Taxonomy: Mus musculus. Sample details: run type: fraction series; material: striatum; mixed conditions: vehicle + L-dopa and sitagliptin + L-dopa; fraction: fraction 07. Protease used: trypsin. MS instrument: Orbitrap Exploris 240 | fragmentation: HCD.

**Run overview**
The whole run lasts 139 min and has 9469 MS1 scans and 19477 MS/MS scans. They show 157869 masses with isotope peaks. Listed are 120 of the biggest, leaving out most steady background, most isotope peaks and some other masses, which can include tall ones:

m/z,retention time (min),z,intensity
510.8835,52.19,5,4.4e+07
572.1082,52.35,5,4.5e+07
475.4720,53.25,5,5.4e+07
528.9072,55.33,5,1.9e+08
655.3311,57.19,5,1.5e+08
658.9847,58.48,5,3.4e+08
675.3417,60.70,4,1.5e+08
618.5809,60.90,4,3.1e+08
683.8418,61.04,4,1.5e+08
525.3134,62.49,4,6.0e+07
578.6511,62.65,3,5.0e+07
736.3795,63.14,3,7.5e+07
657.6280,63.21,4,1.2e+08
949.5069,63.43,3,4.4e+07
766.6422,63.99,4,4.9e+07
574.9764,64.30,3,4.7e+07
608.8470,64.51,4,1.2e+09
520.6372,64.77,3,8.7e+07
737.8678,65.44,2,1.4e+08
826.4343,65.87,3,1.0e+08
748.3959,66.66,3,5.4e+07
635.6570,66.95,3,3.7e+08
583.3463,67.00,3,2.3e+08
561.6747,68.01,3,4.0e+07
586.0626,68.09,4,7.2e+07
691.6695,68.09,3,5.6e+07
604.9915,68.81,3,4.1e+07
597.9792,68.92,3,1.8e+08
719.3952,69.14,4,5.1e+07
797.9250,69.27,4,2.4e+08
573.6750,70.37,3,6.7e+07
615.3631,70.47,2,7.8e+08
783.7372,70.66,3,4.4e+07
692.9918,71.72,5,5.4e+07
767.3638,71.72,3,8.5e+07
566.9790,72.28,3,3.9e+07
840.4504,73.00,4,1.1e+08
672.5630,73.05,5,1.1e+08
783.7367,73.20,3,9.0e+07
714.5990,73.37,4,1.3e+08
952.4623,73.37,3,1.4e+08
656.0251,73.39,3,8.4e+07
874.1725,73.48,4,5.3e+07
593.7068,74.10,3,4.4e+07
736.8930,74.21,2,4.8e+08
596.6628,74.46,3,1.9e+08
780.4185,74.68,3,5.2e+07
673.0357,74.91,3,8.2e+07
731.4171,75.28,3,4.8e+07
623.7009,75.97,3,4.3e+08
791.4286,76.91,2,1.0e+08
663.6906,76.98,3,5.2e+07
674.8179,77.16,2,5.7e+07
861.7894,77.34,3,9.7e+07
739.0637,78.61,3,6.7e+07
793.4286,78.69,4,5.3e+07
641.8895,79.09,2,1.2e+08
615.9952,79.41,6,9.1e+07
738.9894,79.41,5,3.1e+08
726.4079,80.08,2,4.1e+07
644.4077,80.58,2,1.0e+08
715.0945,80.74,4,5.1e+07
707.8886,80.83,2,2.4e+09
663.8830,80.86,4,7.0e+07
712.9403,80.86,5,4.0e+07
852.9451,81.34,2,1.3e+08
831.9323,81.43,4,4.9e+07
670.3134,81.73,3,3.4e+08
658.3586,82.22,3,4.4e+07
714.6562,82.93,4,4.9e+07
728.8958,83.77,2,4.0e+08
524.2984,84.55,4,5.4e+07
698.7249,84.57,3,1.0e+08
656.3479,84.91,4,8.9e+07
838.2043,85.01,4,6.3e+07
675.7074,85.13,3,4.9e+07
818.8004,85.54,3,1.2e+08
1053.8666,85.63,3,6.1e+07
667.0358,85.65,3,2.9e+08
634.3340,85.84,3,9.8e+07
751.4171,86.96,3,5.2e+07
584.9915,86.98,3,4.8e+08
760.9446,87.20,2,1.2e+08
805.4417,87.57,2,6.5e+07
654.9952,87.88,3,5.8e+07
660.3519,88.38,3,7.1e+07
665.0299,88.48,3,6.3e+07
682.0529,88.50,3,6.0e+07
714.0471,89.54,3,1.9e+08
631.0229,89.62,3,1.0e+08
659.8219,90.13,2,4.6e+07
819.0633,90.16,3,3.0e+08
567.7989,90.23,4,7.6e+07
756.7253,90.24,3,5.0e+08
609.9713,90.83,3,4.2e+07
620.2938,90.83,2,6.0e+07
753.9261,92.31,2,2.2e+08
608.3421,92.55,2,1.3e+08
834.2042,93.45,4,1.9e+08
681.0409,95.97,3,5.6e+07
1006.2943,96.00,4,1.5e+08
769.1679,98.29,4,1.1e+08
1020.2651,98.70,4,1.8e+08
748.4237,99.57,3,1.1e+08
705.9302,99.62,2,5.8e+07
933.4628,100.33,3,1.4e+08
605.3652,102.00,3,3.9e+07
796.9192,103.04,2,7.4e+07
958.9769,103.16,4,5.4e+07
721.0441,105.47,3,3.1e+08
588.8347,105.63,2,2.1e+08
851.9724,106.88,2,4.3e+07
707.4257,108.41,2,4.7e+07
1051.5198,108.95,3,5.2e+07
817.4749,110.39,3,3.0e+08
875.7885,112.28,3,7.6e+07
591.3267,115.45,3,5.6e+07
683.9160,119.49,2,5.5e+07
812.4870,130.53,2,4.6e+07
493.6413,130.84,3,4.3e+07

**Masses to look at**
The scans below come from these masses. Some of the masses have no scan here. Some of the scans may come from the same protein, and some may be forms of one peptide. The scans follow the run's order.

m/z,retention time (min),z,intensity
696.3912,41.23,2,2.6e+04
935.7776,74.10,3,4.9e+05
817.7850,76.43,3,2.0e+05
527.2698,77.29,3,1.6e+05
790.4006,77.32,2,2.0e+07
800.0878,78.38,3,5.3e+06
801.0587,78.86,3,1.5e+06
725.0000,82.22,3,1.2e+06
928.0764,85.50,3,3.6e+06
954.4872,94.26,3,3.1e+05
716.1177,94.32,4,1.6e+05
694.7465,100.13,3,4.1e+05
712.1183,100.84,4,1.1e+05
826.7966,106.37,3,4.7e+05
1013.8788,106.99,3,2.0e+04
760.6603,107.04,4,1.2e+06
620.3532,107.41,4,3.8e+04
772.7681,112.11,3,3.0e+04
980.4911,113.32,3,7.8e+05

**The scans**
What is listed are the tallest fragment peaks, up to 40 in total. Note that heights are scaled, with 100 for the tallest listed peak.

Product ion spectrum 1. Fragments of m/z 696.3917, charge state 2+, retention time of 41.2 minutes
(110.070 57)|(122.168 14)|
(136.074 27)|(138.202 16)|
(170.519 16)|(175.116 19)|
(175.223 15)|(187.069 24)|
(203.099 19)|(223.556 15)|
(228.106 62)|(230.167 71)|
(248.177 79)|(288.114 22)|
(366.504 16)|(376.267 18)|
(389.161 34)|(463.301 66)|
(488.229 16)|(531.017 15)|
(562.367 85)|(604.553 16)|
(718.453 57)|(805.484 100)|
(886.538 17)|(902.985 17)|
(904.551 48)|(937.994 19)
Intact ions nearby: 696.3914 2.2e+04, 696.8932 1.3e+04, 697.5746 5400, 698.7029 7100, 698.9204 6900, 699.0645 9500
Candidate: TTGEVVSGVVSK[+229.1629]
Assignment confidence: secure
Identified fragments:
(110.070 57) = unknown|(122.168 14) = unknown|
(136.074 27) = unknown|(138.202 16) = unknown|
(170.519 16) = unknown|(175.116 19) = unknown|
(175.223 15) = unknown|(187.069 24) = GE internal|
(203.099 19) = b2|(223.556 15) = unknown|
(228.106 62) = unknown|(230.167 71) = whole tag|
(248.177 79) = unknown|(288.114 22) = TGE internal|
(366.504 16) = unknown|(376.267 18) = y1|
(389.161 34) = b4|(463.301 66) = y2|
(488.229 16) = b5|(531.017 15) = unknown|
(562.367 85) = y3|(604.553 16) = unknown|
(718.453 57) = y5|(805.484 100) = y6|
(886.538 17) = y7-H2O|(902.985 17) = unknown|
(904.551 48) = y7|(937.994 19) = unknown

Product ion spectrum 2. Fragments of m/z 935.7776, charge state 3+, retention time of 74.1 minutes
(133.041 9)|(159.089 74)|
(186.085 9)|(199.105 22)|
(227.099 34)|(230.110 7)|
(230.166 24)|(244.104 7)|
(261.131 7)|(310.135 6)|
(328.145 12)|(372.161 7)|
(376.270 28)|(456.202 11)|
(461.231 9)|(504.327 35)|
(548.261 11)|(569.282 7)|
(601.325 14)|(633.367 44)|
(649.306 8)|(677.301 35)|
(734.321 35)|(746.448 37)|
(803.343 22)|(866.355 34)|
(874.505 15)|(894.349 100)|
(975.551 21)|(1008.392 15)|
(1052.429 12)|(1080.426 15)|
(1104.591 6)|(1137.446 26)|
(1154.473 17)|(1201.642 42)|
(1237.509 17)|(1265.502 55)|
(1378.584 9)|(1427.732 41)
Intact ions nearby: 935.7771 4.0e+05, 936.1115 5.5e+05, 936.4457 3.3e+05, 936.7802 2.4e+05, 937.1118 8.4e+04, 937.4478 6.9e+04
Candidate: [+229.1629]-AC[+57.0215]SEGC[+57.0215]WGQIPEPETQLEQK[+229.1629]
Assignment confidence: secure
Identified fragments:
(133.041 9) = immonium C(cam)|(159.089 74) = immonium W|
(186.085 9) = GQ internal|(199.105 22) = PE-CO internal|
(227.099 34) = PE internal|(230.110 7) = TQ internal|
(230.166 24) = whole tag|(244.104 7) = WG internal|
(261.131 7) = unknown|(310.135 6) = PET-H2O internal|
(328.145 12) = PET internal|(372.161 7) = WGQ internal|
(376.270 28) = y1|(456.202 11) = PETQ internal|
(461.231 9) = b2|(504.327 35) = y2|
(548.261 11) = b3|(569.282 7) = PETQL internal|
(601.325 14) = y8 2+|(633.367 44) = y3|
(649.306 8) = a4|(677.301 35) = b4|
(734.321 35) = b5|(746.448 37) = y4|
(803.343 22) = unknown|(866.355 34) = a6|
(874.505 15) = y5|(894.349 100) = b6|
(975.551 21) = y6|(1008.392 15) = unknown|
(1052.429 12) = a7|(1080.426 15) = b7|
(1104.591 6) = y7|(1137.446 26) = b8|
(1154.473 17) = unknown|(1201.642 42) = y8|
(1237.509 17) = a9|(1265.502 55) = b9|
(1378.584 9) = b10|(1427.732 41) = y10

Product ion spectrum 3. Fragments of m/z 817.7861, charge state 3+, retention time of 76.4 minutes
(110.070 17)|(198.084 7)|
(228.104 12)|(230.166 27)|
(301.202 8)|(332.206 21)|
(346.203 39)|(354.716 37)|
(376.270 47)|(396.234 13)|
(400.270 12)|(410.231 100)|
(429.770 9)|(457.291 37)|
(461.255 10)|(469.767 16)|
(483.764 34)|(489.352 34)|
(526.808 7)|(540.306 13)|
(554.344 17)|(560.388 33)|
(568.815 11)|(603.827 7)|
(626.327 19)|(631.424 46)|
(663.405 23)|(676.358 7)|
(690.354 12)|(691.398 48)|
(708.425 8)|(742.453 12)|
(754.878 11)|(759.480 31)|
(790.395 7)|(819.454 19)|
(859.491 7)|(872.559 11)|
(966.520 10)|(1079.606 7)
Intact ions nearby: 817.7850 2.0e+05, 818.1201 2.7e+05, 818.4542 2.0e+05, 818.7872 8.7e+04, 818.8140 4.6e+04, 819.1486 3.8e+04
Candidate: [+229.1629]-AVGPHQFLGN[+0.9840]QEAIQAAIK[+229.1629]
Assignment confidence: probable
Identified fragments:
(110.070 17) = immonium H|(198.084 7) = unknown|
(228.104 12) = unknown|(230.166 27) = whole tag|
(301.202 8) = b1|(332.206 21) = unknown|
(346.203 39) = b5 2+|(354.716 37) = unknown|
(376.270 47) = y1|(396.234 13) = unknown|
(400.270 12) = b2|(410.231 100) = b6 2+|
(429.770 9) = unknown|(457.291 37) = b3|
(461.255 10) = unknown|(469.767 16) = unknown|
(483.764 34) = b7 2+|(489.352 34) = y2|
(526.808 7) = unknown|(540.306 13) = b8 2+|
(554.344 17) = b4|(560.388 33) = y3|
(568.815 11) = b9 2+|(603.827 7) = unknown|
(626.327 19) = b10 2+|(631.424 46) = y4|
(663.405 23) = a5|(676.358 7) = unknown|
(690.354 12) = b11 2+|(691.398 48) = b5|
(708.425 8) = unknown|(742.453 12) = y5-NH3|
(754.878 11) = b12 2+|(759.480 31) = y5|
(790.395 7) = b13 2+|(819.454 19) = b6|
(859.491 7) = unknown|(872.559 11) = y6|
(966.520 10) = b7|(1079.606 7) = b8

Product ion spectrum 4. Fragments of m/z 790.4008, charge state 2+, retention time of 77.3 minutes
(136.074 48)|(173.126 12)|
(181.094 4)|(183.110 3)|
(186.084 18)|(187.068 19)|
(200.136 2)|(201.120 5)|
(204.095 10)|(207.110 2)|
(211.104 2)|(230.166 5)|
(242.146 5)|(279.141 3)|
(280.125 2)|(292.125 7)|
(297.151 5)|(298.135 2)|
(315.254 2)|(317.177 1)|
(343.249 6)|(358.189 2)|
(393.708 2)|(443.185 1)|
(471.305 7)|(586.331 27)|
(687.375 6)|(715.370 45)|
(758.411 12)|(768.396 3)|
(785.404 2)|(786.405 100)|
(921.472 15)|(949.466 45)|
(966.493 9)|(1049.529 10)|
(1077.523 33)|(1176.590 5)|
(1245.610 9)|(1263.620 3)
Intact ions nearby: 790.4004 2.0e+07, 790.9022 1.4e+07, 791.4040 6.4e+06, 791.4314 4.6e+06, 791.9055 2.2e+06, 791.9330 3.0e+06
Candidate: [+229.1629]-LQDEAYQVSLQG
Assignment confidence: secure
Identified fragments:
(136.074 48) = immonium Y|(173.126 12) = SL-CO internal|
(181.094 4) = unknown|(183.110 3) = SL-H2O internal|
(186.084 18) = y2-H2O|(187.068 19) = y2-NH3|
(200.136 2) = unknown|(201.120 5) = SL internal|
(204.095 10) = y2|(207.110 2) = unknown|
(211.104 2) = unknown|(230.166 5) = whole tag|
(242.146 5) = LQ internal|(279.141 3) = unknown|
(280.125 2) = unknown|(292.125 7) = YQ internal|
(297.151 5) = unknown|(298.135 2) = unknown|
(315.254 2) = a1|(317.177 1) = y3|
(343.249 6) = b1|(358.189 2) = unknown|
(393.708 2) = unknown|(443.185 1) = unknown|
(471.305 7) = b2|(586.331 27) = b3|
(687.375 6) = a4|(715.370 45) = b4|
(758.411 12) = a5|(768.396 3) = b5-H2O|
(785.404 2) = unknown|(786.405 100) = b5|
(921.472 15) = a6|(949.466 45) = b6|
(966.493 9) = unknown|(1049.529 10) = a7|
(1077.523 33) = b7|(1176.590 5) = b8|
(1245.610 9) = b9-H2O|(1263.620 3) = b9

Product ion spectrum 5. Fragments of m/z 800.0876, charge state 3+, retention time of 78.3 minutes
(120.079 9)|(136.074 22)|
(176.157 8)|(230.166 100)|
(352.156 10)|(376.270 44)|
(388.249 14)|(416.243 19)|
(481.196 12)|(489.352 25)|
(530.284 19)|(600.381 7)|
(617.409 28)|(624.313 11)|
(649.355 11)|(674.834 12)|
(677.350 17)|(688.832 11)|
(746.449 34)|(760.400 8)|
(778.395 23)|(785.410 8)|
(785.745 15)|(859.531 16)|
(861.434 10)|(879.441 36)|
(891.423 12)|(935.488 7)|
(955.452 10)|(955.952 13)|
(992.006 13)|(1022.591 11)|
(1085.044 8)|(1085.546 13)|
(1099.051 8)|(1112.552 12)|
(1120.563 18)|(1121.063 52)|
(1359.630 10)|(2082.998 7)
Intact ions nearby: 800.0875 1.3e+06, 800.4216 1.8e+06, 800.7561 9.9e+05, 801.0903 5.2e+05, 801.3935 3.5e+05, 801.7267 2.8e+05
Candidate: [+229.1629]-WNFTTPRDEYIEQLK[+229.1629]
Assignment confidence: secure
Identified fragments:
(120.079 9) = immonium F|(136.074 22) = immonium Y|
(176.157 8) = unknown|(230.166 100) = whole tag|
(352.156 10) = unknown|(376.270 44) = y1|
(388.249 14) = a1|(416.243 19) = b1|
(481.196 12) = unknown|(489.352 25) = y2|
(530.284 19) = b2|(600.381 7) = y3-NH3|
(617.409 28) = y3|(624.313 11) = b8 2+|
(649.355 11) = a3|(674.834 12) = unknown|
(677.350 17) = b3|(688.832 11) = b9 2+|
(746.449 34) = y4|(760.400 8) = y10 2+|
(778.395 23) = b4|(785.410 8) = unknown|
(785.745 15) = unknown|(859.531 16) = y5|
(861.434 10) = b5-H2O|(879.441 36) = b5|
(891.423 12) = b12 2+|(935.488 7) = unknown|
(955.452 10) = b13 2+|(955.952 13) = b13 2+ M+1|
(992.006 13) = y14 2+|(1022.591 11) = y6|
(1085.044 8) = unknown|(1085.546 13) = unknown|
(1099.051 8) = unknown|(1112.552 12) = unknown|
(1120.563 18) = unknown|(1121.063 52) = unknown|
(1359.630 10) = b9-NH3|(2082.998 7) = unknown

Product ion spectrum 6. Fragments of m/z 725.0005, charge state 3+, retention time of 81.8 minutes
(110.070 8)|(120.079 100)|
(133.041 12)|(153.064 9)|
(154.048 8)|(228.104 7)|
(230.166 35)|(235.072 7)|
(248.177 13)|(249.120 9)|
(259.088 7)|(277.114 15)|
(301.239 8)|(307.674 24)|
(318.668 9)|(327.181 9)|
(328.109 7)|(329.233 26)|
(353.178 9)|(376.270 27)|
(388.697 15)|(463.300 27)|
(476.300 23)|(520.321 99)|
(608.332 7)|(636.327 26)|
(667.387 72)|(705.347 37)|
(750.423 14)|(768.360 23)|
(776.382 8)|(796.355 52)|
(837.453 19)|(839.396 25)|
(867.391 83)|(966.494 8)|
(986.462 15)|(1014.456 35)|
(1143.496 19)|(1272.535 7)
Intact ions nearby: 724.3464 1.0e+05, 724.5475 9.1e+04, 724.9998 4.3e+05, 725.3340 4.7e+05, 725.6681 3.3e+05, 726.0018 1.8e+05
Candidate: [+229.1629]-VFC[+57.0215]C[+57.0215]AFEESM[+15.9949]FGSK[+229.1629]
Assignment confidence: secure
Identified fragments:
(110.070 8) = unknown|(120.079 100) = immonium F|
(133.041 12) = immonium C(cam)|(153.064 9) = unknown|
(154.048 8) = unknown|(228.104 7) = unknown|
(230.166 35) = whole tag|(235.072 7) = SM[+15.9949] internal|
(248.177 13) = unknown|(249.120 9) = FE-CO internal|
(259.088 7) = EE internal|(277.114 15) = FE internal|
(301.239 8) = a1|(307.674 24) = unknown|
(318.668 9) = unknown|(327.181 9) = unknown|
(328.109 7) = unknown|(329.233 26) = b1|
(353.178 9) = unknown|(376.270 27) = y1|
(388.697 15) = unknown|(463.300 27) = y2|
(476.300 23) = b2|(520.321 99) = y3|
(608.332 7) = a3|(636.327 26) = b3|
(667.387 72) = y4|(705.347 37) = unknown|
(750.423 14) = y5-CH4SO|(768.360 23) = a4|
(776.382 8) = unknown|(796.355 52) = b4|
(837.453 19) = y6-CH4SO|(839.396 25) = a5|
(867.391 83) = b5|(966.494 8) = y7-CH4SO|
(986.462 15) = a6|(1014.456 35) = b6|
(1143.496 19) = b7|(1272.535 7) = b8

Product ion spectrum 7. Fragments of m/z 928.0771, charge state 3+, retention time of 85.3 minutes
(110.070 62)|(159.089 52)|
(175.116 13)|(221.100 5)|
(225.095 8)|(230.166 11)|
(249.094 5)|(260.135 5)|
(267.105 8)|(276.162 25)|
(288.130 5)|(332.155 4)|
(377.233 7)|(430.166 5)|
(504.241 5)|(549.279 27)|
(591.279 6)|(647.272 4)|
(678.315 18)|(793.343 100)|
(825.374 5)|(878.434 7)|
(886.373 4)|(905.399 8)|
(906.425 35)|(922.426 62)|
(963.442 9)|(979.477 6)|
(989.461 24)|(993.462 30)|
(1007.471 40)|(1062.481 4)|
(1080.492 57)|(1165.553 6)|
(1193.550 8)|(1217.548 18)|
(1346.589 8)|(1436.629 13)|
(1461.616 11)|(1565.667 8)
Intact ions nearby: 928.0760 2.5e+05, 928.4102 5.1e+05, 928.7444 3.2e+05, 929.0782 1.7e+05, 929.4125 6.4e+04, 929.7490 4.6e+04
Candidate: [+229.1629]-FGDEDITWQDEHSAPFSWETR
Assignment confidence: secure
Identified fragments:
(110.070 62) = immonium H|(159.089 52) = immonium W|
(175.116 13) = y1|(221.100 5) = unknown|
(225.095 8) = HS internal|(230.166 11) = whole tag|
(249.094 5) = EH-H2O internal|(260.135 5) = TW-CO internal|
(267.105 8) = EH internal|(276.162 25) = y2|
(288.130 5) = TW internal|(332.155 4) = PFS internal|
(377.233 7) = b1|(430.166 5) = WQD internal|
(504.241 5) = unknown|(549.279 27) = b3|
(591.279 6) = y4|(647.272 4) = PFSWE internal|
(678.315 18) = y5|(793.343 100) = b5|
(825.374 5) = y6|(878.434 7) = a6|
(886.373 4) = b13-H2O 2+|(905.399 8) = y7-NH3|
(906.425 35) = b6|(922.426 62) = y7|
(963.442 9) = unknown|(979.477 6) = a7|
(989.461 24) = b7-H2O|(993.462 30) = y8|
(1007.471 40) = b7|(1062.481 4) = y9-H2O|
(1080.492 57) = y9|(1165.553 6) = a8|
(1193.550 8) = b8|(1217.548 18) = y10|
(1346.589 8) = y11|(1436.629 13) = b10|
(1461.616 11) = y12|(1565.667 8) = b11

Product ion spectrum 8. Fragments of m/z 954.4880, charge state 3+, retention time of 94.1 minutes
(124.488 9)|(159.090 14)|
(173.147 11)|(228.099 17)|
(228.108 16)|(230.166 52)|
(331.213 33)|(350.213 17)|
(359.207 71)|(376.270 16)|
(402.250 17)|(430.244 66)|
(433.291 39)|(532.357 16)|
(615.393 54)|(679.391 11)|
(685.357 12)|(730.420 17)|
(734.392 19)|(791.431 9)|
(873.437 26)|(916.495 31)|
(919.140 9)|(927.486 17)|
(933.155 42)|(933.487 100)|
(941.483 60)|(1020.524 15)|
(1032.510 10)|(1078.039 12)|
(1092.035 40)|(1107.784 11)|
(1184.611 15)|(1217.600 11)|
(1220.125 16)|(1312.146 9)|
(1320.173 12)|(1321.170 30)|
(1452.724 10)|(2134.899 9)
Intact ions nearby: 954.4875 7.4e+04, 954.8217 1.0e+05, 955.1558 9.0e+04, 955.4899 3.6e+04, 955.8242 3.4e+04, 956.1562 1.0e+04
Candidate: [+229.1629]-EAPGTTSPLRVELWDWDM[+15.9949]VGK[+229.1629]
Assignment confidence: probable
Identified fragments:
(124.488 9) = unknown|(159.090 14) = immonium W|
(173.147 11) = unknown|(228.099 17) = unknown|
(228.108 16) = unknown|(230.166 52) = whole tag|
(331.213 33) = a1|(350.213 17) = unknown|
(359.207 71) = b1|(376.270 16) = y1|
(402.250 17) = a2|(430.244 66) = b2|
(433.291 39) = y2|(532.357 16) = y3|
(615.393 54) = y4-CH4SO|(679.391 11) = y4|
(685.357 12) = b5|(730.420 17) = y5-CH4SO|
(734.392 19) = b12 2+|(791.431 9) = unknown|
(873.437 26) = b7|(916.495 31) = y6-CH4SO|
(919.140 9) = unknown|(927.486 17) = unknown|
(933.155 42) = prec-CH4SO 3+|(933.487 100) = prec-CH4SO 3+ M+1|
(941.483 60) = b15 2+|(1020.524 15) = unknown|
(1032.510 10) = unknown|(1078.039 12) = unknown|
(1092.035 40) = b17 2+|(1107.784 11) = unknown|
(1184.611 15) = unknown|(1217.600 11) = y8-CH4SO|
(1220.125 16) = unknown|(1312.146 9) = unknown|
(1320.173 12) = unknown|(1321.170 30) = unknown|
(1452.724 10) = unknown|(2134.899 9) = unknown

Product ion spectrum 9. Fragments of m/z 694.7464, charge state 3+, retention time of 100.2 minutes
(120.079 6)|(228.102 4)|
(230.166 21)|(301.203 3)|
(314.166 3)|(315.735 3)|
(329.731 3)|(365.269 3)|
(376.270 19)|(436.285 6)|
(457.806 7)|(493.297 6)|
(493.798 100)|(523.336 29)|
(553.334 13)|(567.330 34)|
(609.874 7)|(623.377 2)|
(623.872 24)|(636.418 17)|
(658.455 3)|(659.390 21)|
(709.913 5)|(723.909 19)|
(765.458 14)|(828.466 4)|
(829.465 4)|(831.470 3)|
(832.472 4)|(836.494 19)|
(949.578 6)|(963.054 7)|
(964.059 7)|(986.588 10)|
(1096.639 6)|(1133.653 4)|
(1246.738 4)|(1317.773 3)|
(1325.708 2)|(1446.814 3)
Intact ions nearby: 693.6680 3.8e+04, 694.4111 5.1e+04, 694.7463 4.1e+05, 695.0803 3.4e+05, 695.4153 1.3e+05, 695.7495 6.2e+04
Candidate: [+229.1629]-AK[+229.1629]VNDFLAEIFK[+229.1629]
Assignment confidence: secure
Identified fragments:
(120.079 6) = immonium F|(228.102 4) = unknown|
(230.166 21) = whole tag|(301.203 3) = b1|
(314.166 3) = LAE internal|(315.735 3) = unknown|
(329.731 3) = b2 2+|(365.269 3) = unknown|
(376.270 19) = y1|(436.285 6) = b4 2+|
(457.806 7) = unknown|(493.297 6) = unknown|
(493.798 100) = b5 2+|(523.336 29) = y2|
(553.334 13) = unknown|(567.330 34) = b6 2+|
(609.874 7) = unknown|(623.377 2) = unknown|
(623.872 24) = b7 2+|(636.418 17) = y3|
(658.455 3) = b2|(659.390 21) = b8 2+|
(709.913 5) = unknown|(723.909 19) = b9 2+|
(765.458 14) = y4|(828.466 4) = unknown|
(829.465 4) = unknown|(831.470 3) = unknown|
(832.472 4) = unknown|(836.494 19) = y5|
(949.578 6) = y6|(963.054 7) = unknown|
(964.059 7) = unknown|(986.588 10) = b5|
(1096.639 6) = y7|(1133.653 4) = b6|
(1246.738 4) = b7|(1317.773 3) = b8|
(1325.708 2) = y9|(1446.814 3) = b9

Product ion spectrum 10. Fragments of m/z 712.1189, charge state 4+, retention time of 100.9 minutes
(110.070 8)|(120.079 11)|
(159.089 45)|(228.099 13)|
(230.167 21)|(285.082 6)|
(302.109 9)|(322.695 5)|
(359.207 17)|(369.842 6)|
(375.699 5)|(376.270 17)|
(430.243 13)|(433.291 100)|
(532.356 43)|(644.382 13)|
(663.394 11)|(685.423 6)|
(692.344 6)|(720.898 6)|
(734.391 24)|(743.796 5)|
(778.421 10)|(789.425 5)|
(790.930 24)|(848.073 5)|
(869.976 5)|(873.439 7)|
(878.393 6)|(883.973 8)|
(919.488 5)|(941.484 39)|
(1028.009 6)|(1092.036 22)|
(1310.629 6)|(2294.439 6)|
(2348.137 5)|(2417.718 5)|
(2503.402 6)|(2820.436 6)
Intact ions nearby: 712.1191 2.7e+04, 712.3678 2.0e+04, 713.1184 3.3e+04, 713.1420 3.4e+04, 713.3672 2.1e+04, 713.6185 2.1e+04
Against scan 8, the neutral mass is about 16.00 Da lighter. Recurring here: scan 8's b2, b7, b12 2+, b15 2+, b17 2+, y1, y2 and y3. Shifted by that mass: scan 8's y4 to 663.394.
Candidate: [+229.1629]-EAPGTTSPLRVELWDWDMVGK[+229.1629]
Assignment confidence: secure
Identified fragments:
(110.070 8) = unknown|(120.079 11) = unknown|
(159.089 45) = immonium W|(228.099 13) = unknown|
(230.167 21) = whole tag|(285.082 6) = unknown|
(302.109 9) = WD internal|(322.695 5) = unknown|
(359.207 17) = b1|(369.842 6) = unknown|
(375.699 5) = unknown|(376.270 17) = y1|
(430.243 13) = b2|(433.291 100) = y2|
(532.356 43) = y3|(644.382 13) = unknown|
(663.394 11) = y4|(685.423 6) = unknown|
(692.344 6) = unknown|(720.898 6) = unknown|
(734.391 24) = b12 2+|(743.796 5) = unknown|
(778.421 10) = y5|(789.425 5) = unknown|
(790.930 24) = b13 2+|(848.073 5) = unknown|
(869.976 5) = unknown|(873.439 7) = b7|
(878.393 6) = unknown|(883.973 8) = b14 2+|
(919.488 5) = unknown|(941.484 39) = b15 2+|
(1028.009 6) = unknown|(1092.036 22) = b17 2+|
(1310.629 6) = unknown|(2294.439 6) = unknown|
(2348.137 5) = unknown|(2417.718 5) = unknown|
(2503.402 6) = unknown|(2820.436 6) = unknown

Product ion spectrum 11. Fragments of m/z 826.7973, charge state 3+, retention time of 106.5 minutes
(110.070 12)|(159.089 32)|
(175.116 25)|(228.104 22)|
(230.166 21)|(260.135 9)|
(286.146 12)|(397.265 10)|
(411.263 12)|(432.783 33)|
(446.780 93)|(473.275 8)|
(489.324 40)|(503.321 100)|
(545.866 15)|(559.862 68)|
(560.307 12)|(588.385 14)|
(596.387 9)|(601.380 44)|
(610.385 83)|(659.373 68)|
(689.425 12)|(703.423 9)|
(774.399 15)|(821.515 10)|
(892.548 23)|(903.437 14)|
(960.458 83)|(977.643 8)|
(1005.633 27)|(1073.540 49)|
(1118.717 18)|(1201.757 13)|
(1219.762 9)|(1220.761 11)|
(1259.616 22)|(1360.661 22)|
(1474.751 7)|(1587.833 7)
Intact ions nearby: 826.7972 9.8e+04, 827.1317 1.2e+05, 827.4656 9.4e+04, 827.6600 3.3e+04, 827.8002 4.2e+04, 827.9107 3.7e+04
Candidate: [+229.1629]-SK[+229.1629]FALITWIGEDVSGLQR
Assignment confidence: secure
Identified fragments:
(110.070 12) = unknown|(159.089 32) = immonium W|
(175.116 25) = y1|(228.104 22) = unknown|
(230.166 21) = whole tag|(260.135 9) = unknown|
(286.146 12) = y2-NH3|(397.265 10) = unknown|
(411.263 12) = b3 2+|(432.783 33) = unknown|
(446.780 93) = b4 2+|(473.275 8) = y4|
(489.324 40) = unknown|(503.321 100) = b5 2+|
(545.866 15) = unknown|(559.862 68) = b6 2+|
(560.307 12) = y5|(588.385 14) = unknown|
(596.387 9) = unknown|(601.380 44) = b7-H2O 2+|
(610.385 83) = b7 2+|(659.373 68) = y6|
(689.425 12) = unknown|(703.423 9) = b8 2+|
(774.399 15) = y7|(821.515 10) = b3|
(892.548 23) = b4|(903.437 14) = y8|
(960.458 83) = y9|(977.643 8) = a5|
(1005.633 27) = b5|(1073.540 49) = y10|
(1118.717 18) = b6|(1201.757 13) = b7-H2O|
(1219.762 9) = b7|(1220.761 11) = b7 M+1|
(1259.616 22) = y11|(1360.661 22) = y12|
(1474.751 7) = unknown|(1587.833 7) = unknown

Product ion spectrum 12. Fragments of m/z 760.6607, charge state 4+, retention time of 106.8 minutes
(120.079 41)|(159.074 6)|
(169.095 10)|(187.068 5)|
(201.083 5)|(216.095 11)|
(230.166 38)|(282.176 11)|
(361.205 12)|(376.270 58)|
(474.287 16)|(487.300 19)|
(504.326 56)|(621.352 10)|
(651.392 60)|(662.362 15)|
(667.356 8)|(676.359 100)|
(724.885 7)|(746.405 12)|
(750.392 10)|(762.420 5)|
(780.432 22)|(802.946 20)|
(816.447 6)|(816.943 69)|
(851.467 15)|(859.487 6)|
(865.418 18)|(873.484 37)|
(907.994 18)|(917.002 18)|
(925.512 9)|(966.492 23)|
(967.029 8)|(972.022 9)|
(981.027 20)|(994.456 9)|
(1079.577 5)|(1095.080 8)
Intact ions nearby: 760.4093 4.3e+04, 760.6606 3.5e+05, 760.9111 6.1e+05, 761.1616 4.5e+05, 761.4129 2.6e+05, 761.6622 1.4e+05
Candidate: [+229.1629]-MIFEDEK[+229.1629]PALLSQIDAEFQK[+229.1629]
Assignment confidence: secure
Identified fragments:
(120.079 41) = immonium F|(159.074 6) = DA-CO internal|
(169.095 10) = PA internal|(187.068 5) = DA internal|
(201.083 5) = AE internal|(216.095 11) = SQ internal|
(230.166 38) = whole tag|(282.176 11) = PAL internal|
(361.205 12) = b1|(376.270 58) = y1|
(474.287 16) = b2|(487.300 19) = y2-NH3|
(504.326 56) = y2|(621.352 10) = b3|
(651.392 60) = y3|(662.362 15) = unknown|
(667.356 8) = b7-H2O 2+|(676.359 100) = b7 2+|
(724.885 7) = b8 2+|(746.405 12) = unknown|
(750.392 10) = b4|(762.420 5) = y4-H2O|
(780.432 22) = y4|(802.946 20) = unknown|
(816.447 6) = unknown|(816.943 69) = b10 2+|
(851.467 15) = y5|(859.487 6) = unknown|
(865.418 18) = b5|(873.484 37) = b11 2+|
(907.994 18) = b12-H2O 2+|(917.002 18) = b12 2+|
(925.512 9) = unknown|(966.492 23) = y6|
(967.029 8) = unknown|(972.022 9) = b13-H2O 2+|
(981.027 20) = b13 2+|(994.456 9) = b6|
(1079.577 5) = y7|(1095.080 8) = b15 2+

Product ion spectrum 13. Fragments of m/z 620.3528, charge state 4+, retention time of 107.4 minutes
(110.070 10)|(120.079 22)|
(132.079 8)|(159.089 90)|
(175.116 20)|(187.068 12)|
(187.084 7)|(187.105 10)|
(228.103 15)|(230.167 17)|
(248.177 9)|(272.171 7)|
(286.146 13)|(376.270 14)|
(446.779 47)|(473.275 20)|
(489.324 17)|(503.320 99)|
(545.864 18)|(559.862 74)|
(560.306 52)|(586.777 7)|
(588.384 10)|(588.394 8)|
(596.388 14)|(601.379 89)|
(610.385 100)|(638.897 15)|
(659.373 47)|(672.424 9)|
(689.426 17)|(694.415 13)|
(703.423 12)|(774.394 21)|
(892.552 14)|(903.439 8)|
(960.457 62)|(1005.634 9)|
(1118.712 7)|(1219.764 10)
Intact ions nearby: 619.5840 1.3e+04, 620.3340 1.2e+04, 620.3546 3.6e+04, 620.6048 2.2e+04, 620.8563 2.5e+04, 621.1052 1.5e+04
Same neutral mass as scan 11, in a different charge state. Recurring here: that scan's b8 2+, y1, y4, y5, y6, y7, y8 and y9.
Candidate: [+229.1629]-SK[+229.1629]FALITWIGEDVSGLQR
Assignment confidence: secure
Identified fragments:
(110.070 10) = unknown|(120.079 22) = immonium F|
(132.079 8) = unknown|(159.089 90) = immonium W|
(175.116 20) = y1|(187.068 12) = GE internal|
(187.084 7) = unknown|(187.105 10) = VS internal|
(228.103 15) = unknown|(230.167 17) = whole tag|
(248.177 9) = unknown|(272.171 7) = unknown|
(286.146 13) = y2-NH3|(376.270 14) = unknown|
(446.779 47) = b4 2+|(473.275 20) = y4|
(489.324 17) = unknown|(503.320 99) = b5 2+|
(545.864 18) = unknown|(559.862 74) = b6 2+|
(560.306 52) = y5|(586.777 7) = unknown|
(588.384 10) = unknown|(588.394 8) = unknown|
(596.388 14) = unknown|(601.379 89) = b7-H2O 2+|
(610.385 100) = b7 2+|(638.897 15) = unknown|
(659.373 47) = y6|(672.424 9) = unknown|
(689.426 17) = unknown|(694.415 13) = b8-H2O 2+|
(703.423 12) = b8 2+|(774.394 21) = y7|
(892.552 14) = b4|(903.439 8) = y8|
(960.457 62) = y9|(1005.634 9) = b5|
(1118.712 7) = b6|(1219.764 10) = b7

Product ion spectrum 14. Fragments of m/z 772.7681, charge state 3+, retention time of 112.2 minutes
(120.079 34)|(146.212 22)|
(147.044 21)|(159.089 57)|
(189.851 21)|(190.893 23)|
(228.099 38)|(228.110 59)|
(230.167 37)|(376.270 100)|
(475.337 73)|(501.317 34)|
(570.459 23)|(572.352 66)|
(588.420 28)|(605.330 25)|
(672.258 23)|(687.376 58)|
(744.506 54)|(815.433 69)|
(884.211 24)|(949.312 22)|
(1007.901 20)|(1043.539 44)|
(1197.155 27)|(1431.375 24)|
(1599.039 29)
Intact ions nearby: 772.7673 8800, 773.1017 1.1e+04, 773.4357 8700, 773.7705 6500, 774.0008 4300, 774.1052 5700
Candidate: [+229.1629]-SALAN[+0.9840]QIDWTEIGVIVK[+229.1629]
Assignment confidence: secure
Identified fragments:
(120.079 34) = unknown|(146.212 22) = unknown|
(147.044 21) = unknown|(159.089 57) = immonium W|
(189.851 21) = unknown|(190.893 23) = unknown|
(228.099 38) = unknown|(228.110 59) = unknown|
(230.167 37) = whole tag|(376.270 100) = y1|
(475.337 73) = y2|(501.317 34) = b3|
(570.459 23) = unknown|(572.352 66) = b4|
(588.420 28) = y3|(605.330 25) = unknown|
(672.258 23) = unknown|(687.376 58) = b5|
(744.506 54) = y5|(815.433 69) = b6|
(884.211 24) = unknown|(949.312 22) = unknown|
(1007.901 20) = unknown|(1043.539 44) = b8|
(1197.155 27) = unknown|(1431.375 24) = unknown|
(1599.039 29) = unknown

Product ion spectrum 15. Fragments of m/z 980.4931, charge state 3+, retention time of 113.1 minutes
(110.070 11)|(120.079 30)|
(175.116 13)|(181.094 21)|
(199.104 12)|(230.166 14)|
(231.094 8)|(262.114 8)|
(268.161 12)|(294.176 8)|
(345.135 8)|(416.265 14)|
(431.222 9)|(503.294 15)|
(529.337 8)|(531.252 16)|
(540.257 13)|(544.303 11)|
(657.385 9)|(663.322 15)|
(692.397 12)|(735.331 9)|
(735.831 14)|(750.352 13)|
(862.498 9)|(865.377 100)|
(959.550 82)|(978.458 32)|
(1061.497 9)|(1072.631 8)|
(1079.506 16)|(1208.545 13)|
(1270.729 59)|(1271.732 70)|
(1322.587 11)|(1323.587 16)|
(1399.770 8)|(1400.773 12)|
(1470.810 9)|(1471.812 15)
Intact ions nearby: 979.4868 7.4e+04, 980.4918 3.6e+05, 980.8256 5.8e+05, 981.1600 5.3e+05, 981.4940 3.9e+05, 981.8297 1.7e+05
Candidate: [+229.1629]-SVSC[+57.0215]SDLTENFAEPTLPGLYLLQR
Assignment confidence: secure
Identified fragments:
(110.070 11) = unknown|(120.079 30) = immonium F|
(175.116 13) = y1|(181.094 21) = PT-H2O internal|
(199.104 12) = PT internal|(230.166 14) = whole tag|
(231.094 8) = TE internal|(262.114 8) = NF internal|
(268.161 12) = LPG internal|(294.176 8) = unknown|
(345.135 8) = TEN internal|(416.265 14) = b2|
(431.222 9) = PGLY internal|(503.294 15) = b3|
(529.337 8) = y4|(531.252 16) = unknown|
(540.257 13) = unknown|(544.303 11) = PGLYL internal|
(657.385 9) = PGLYLL internal|(663.322 15) = b4|
(692.397 12) = y5|(735.331 9) = unknown|
(735.831 14) = unknown|(750.352 13) = b5|
(862.498 9) = y7|(865.377 100) = b6|
(959.550 82) = y8|(978.458 32) = b7|
(1061.497 9) = b8-H2O|(1072.631 8) = y9|
(1079.506 16) = b8|(1208.545 13) = b9|
(1270.729 59) = y11|(1271.732 70) = y11 M+1|
(1322.587 11) = b10|(1323.587 16) = b10 M+1|
(1399.770 8) = y12|(1400.773 12) = y12 M+1|
(1470.810 9) = y13|(1471.812 15) = y13 M+1

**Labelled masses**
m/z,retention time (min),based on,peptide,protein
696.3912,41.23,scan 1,TTGEVVSGVVSK[+229.1629],Ckap5
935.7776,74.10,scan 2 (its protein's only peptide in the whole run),[+229.1629]-AC[+57.0215]SEGC[+57.0215]WGQIPEPETQLEQK[+229.1629],Tmem59l (rests on one peptide)
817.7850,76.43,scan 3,[+229.1629]-AVGPHQFLGN[+0.9840]QEAIQAAIK[+229.1629],Bpgm
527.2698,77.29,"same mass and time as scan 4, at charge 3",[+229.1629]-LQDEAYQVSLQG,Dtna
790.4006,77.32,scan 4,[+229.1629]-LQDEAYQVSLQG,Dtna
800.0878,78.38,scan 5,[+229.1629]-WNFTTPRDEYIEQLK[+229.1629],Ckap5
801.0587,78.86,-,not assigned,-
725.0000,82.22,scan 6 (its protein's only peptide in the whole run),[+229.1629]-VFC[+57.0215]C[+57.0215]AFEESM[+15.9949]FGSK[+229.1629],Gabbr2 (rests on one peptide)
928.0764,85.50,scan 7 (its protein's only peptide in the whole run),[+229.1629]-FGDEDITWQDEHSAPFSWETR,Uncharacterized protein C1orf198 homolog (Q8C3W1) (rests on one peptide)
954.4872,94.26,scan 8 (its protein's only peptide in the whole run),[+229.1629]-EAPGTTSPLRVELWDWDM[+15.9949]VGK[+229.1629],Rasal1 (rests on one peptide)
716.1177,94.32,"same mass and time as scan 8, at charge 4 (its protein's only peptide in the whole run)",[+229.1629]-EAPGTTSPLRVELWDWDM[+15.9949]VGK[+229.1629],Rasal1 (rests on one peptide)
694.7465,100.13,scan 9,[+229.1629]-AK[+229.1629]VNDFLAEIFK[+229.1629],Ckap5
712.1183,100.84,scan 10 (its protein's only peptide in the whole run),[+229.1629]-EAPGTTSPLRVELWDWDMVGK[+229.1629],Rasal1 (rests on one peptide)
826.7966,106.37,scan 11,[+229.1629]-SK[+229.1629]FALITWIGEDVSGLQR,Cotl1
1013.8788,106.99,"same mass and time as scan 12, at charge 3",[+229.1629]-MIFEDEK[+229.1629]PALLSQIDAEFQK[+229.1629],Ckap5
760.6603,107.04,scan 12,[+229.1629]-MIFEDEK[+229.1629]PALLSQIDAEFQK[+229.1629],Ckap5
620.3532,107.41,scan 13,[+229.1629]-SK[+229.1629]FALITWIGEDVSGLQR,Cotl1
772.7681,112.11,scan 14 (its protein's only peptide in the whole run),[+229.1629]-SALAN[+0.9840]QIDWTEIGVIVK[+229.1629],Nemf (rests on one peptide)
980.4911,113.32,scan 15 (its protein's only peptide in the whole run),[+229.1629]-SVSC[+57.0215]SDLTENFAEPTLPGLYLLQR,Bltp2 (rests on one peptide)

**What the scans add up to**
- Scans 1, 5, 9 and 12: 4 peptides of Cytoskeleton-associated protein 5 (Ckap5, A2AGT5). These scans cover residues 85-96, 792-811, 1183-1197 and 1827-1838 of its 2032 residues.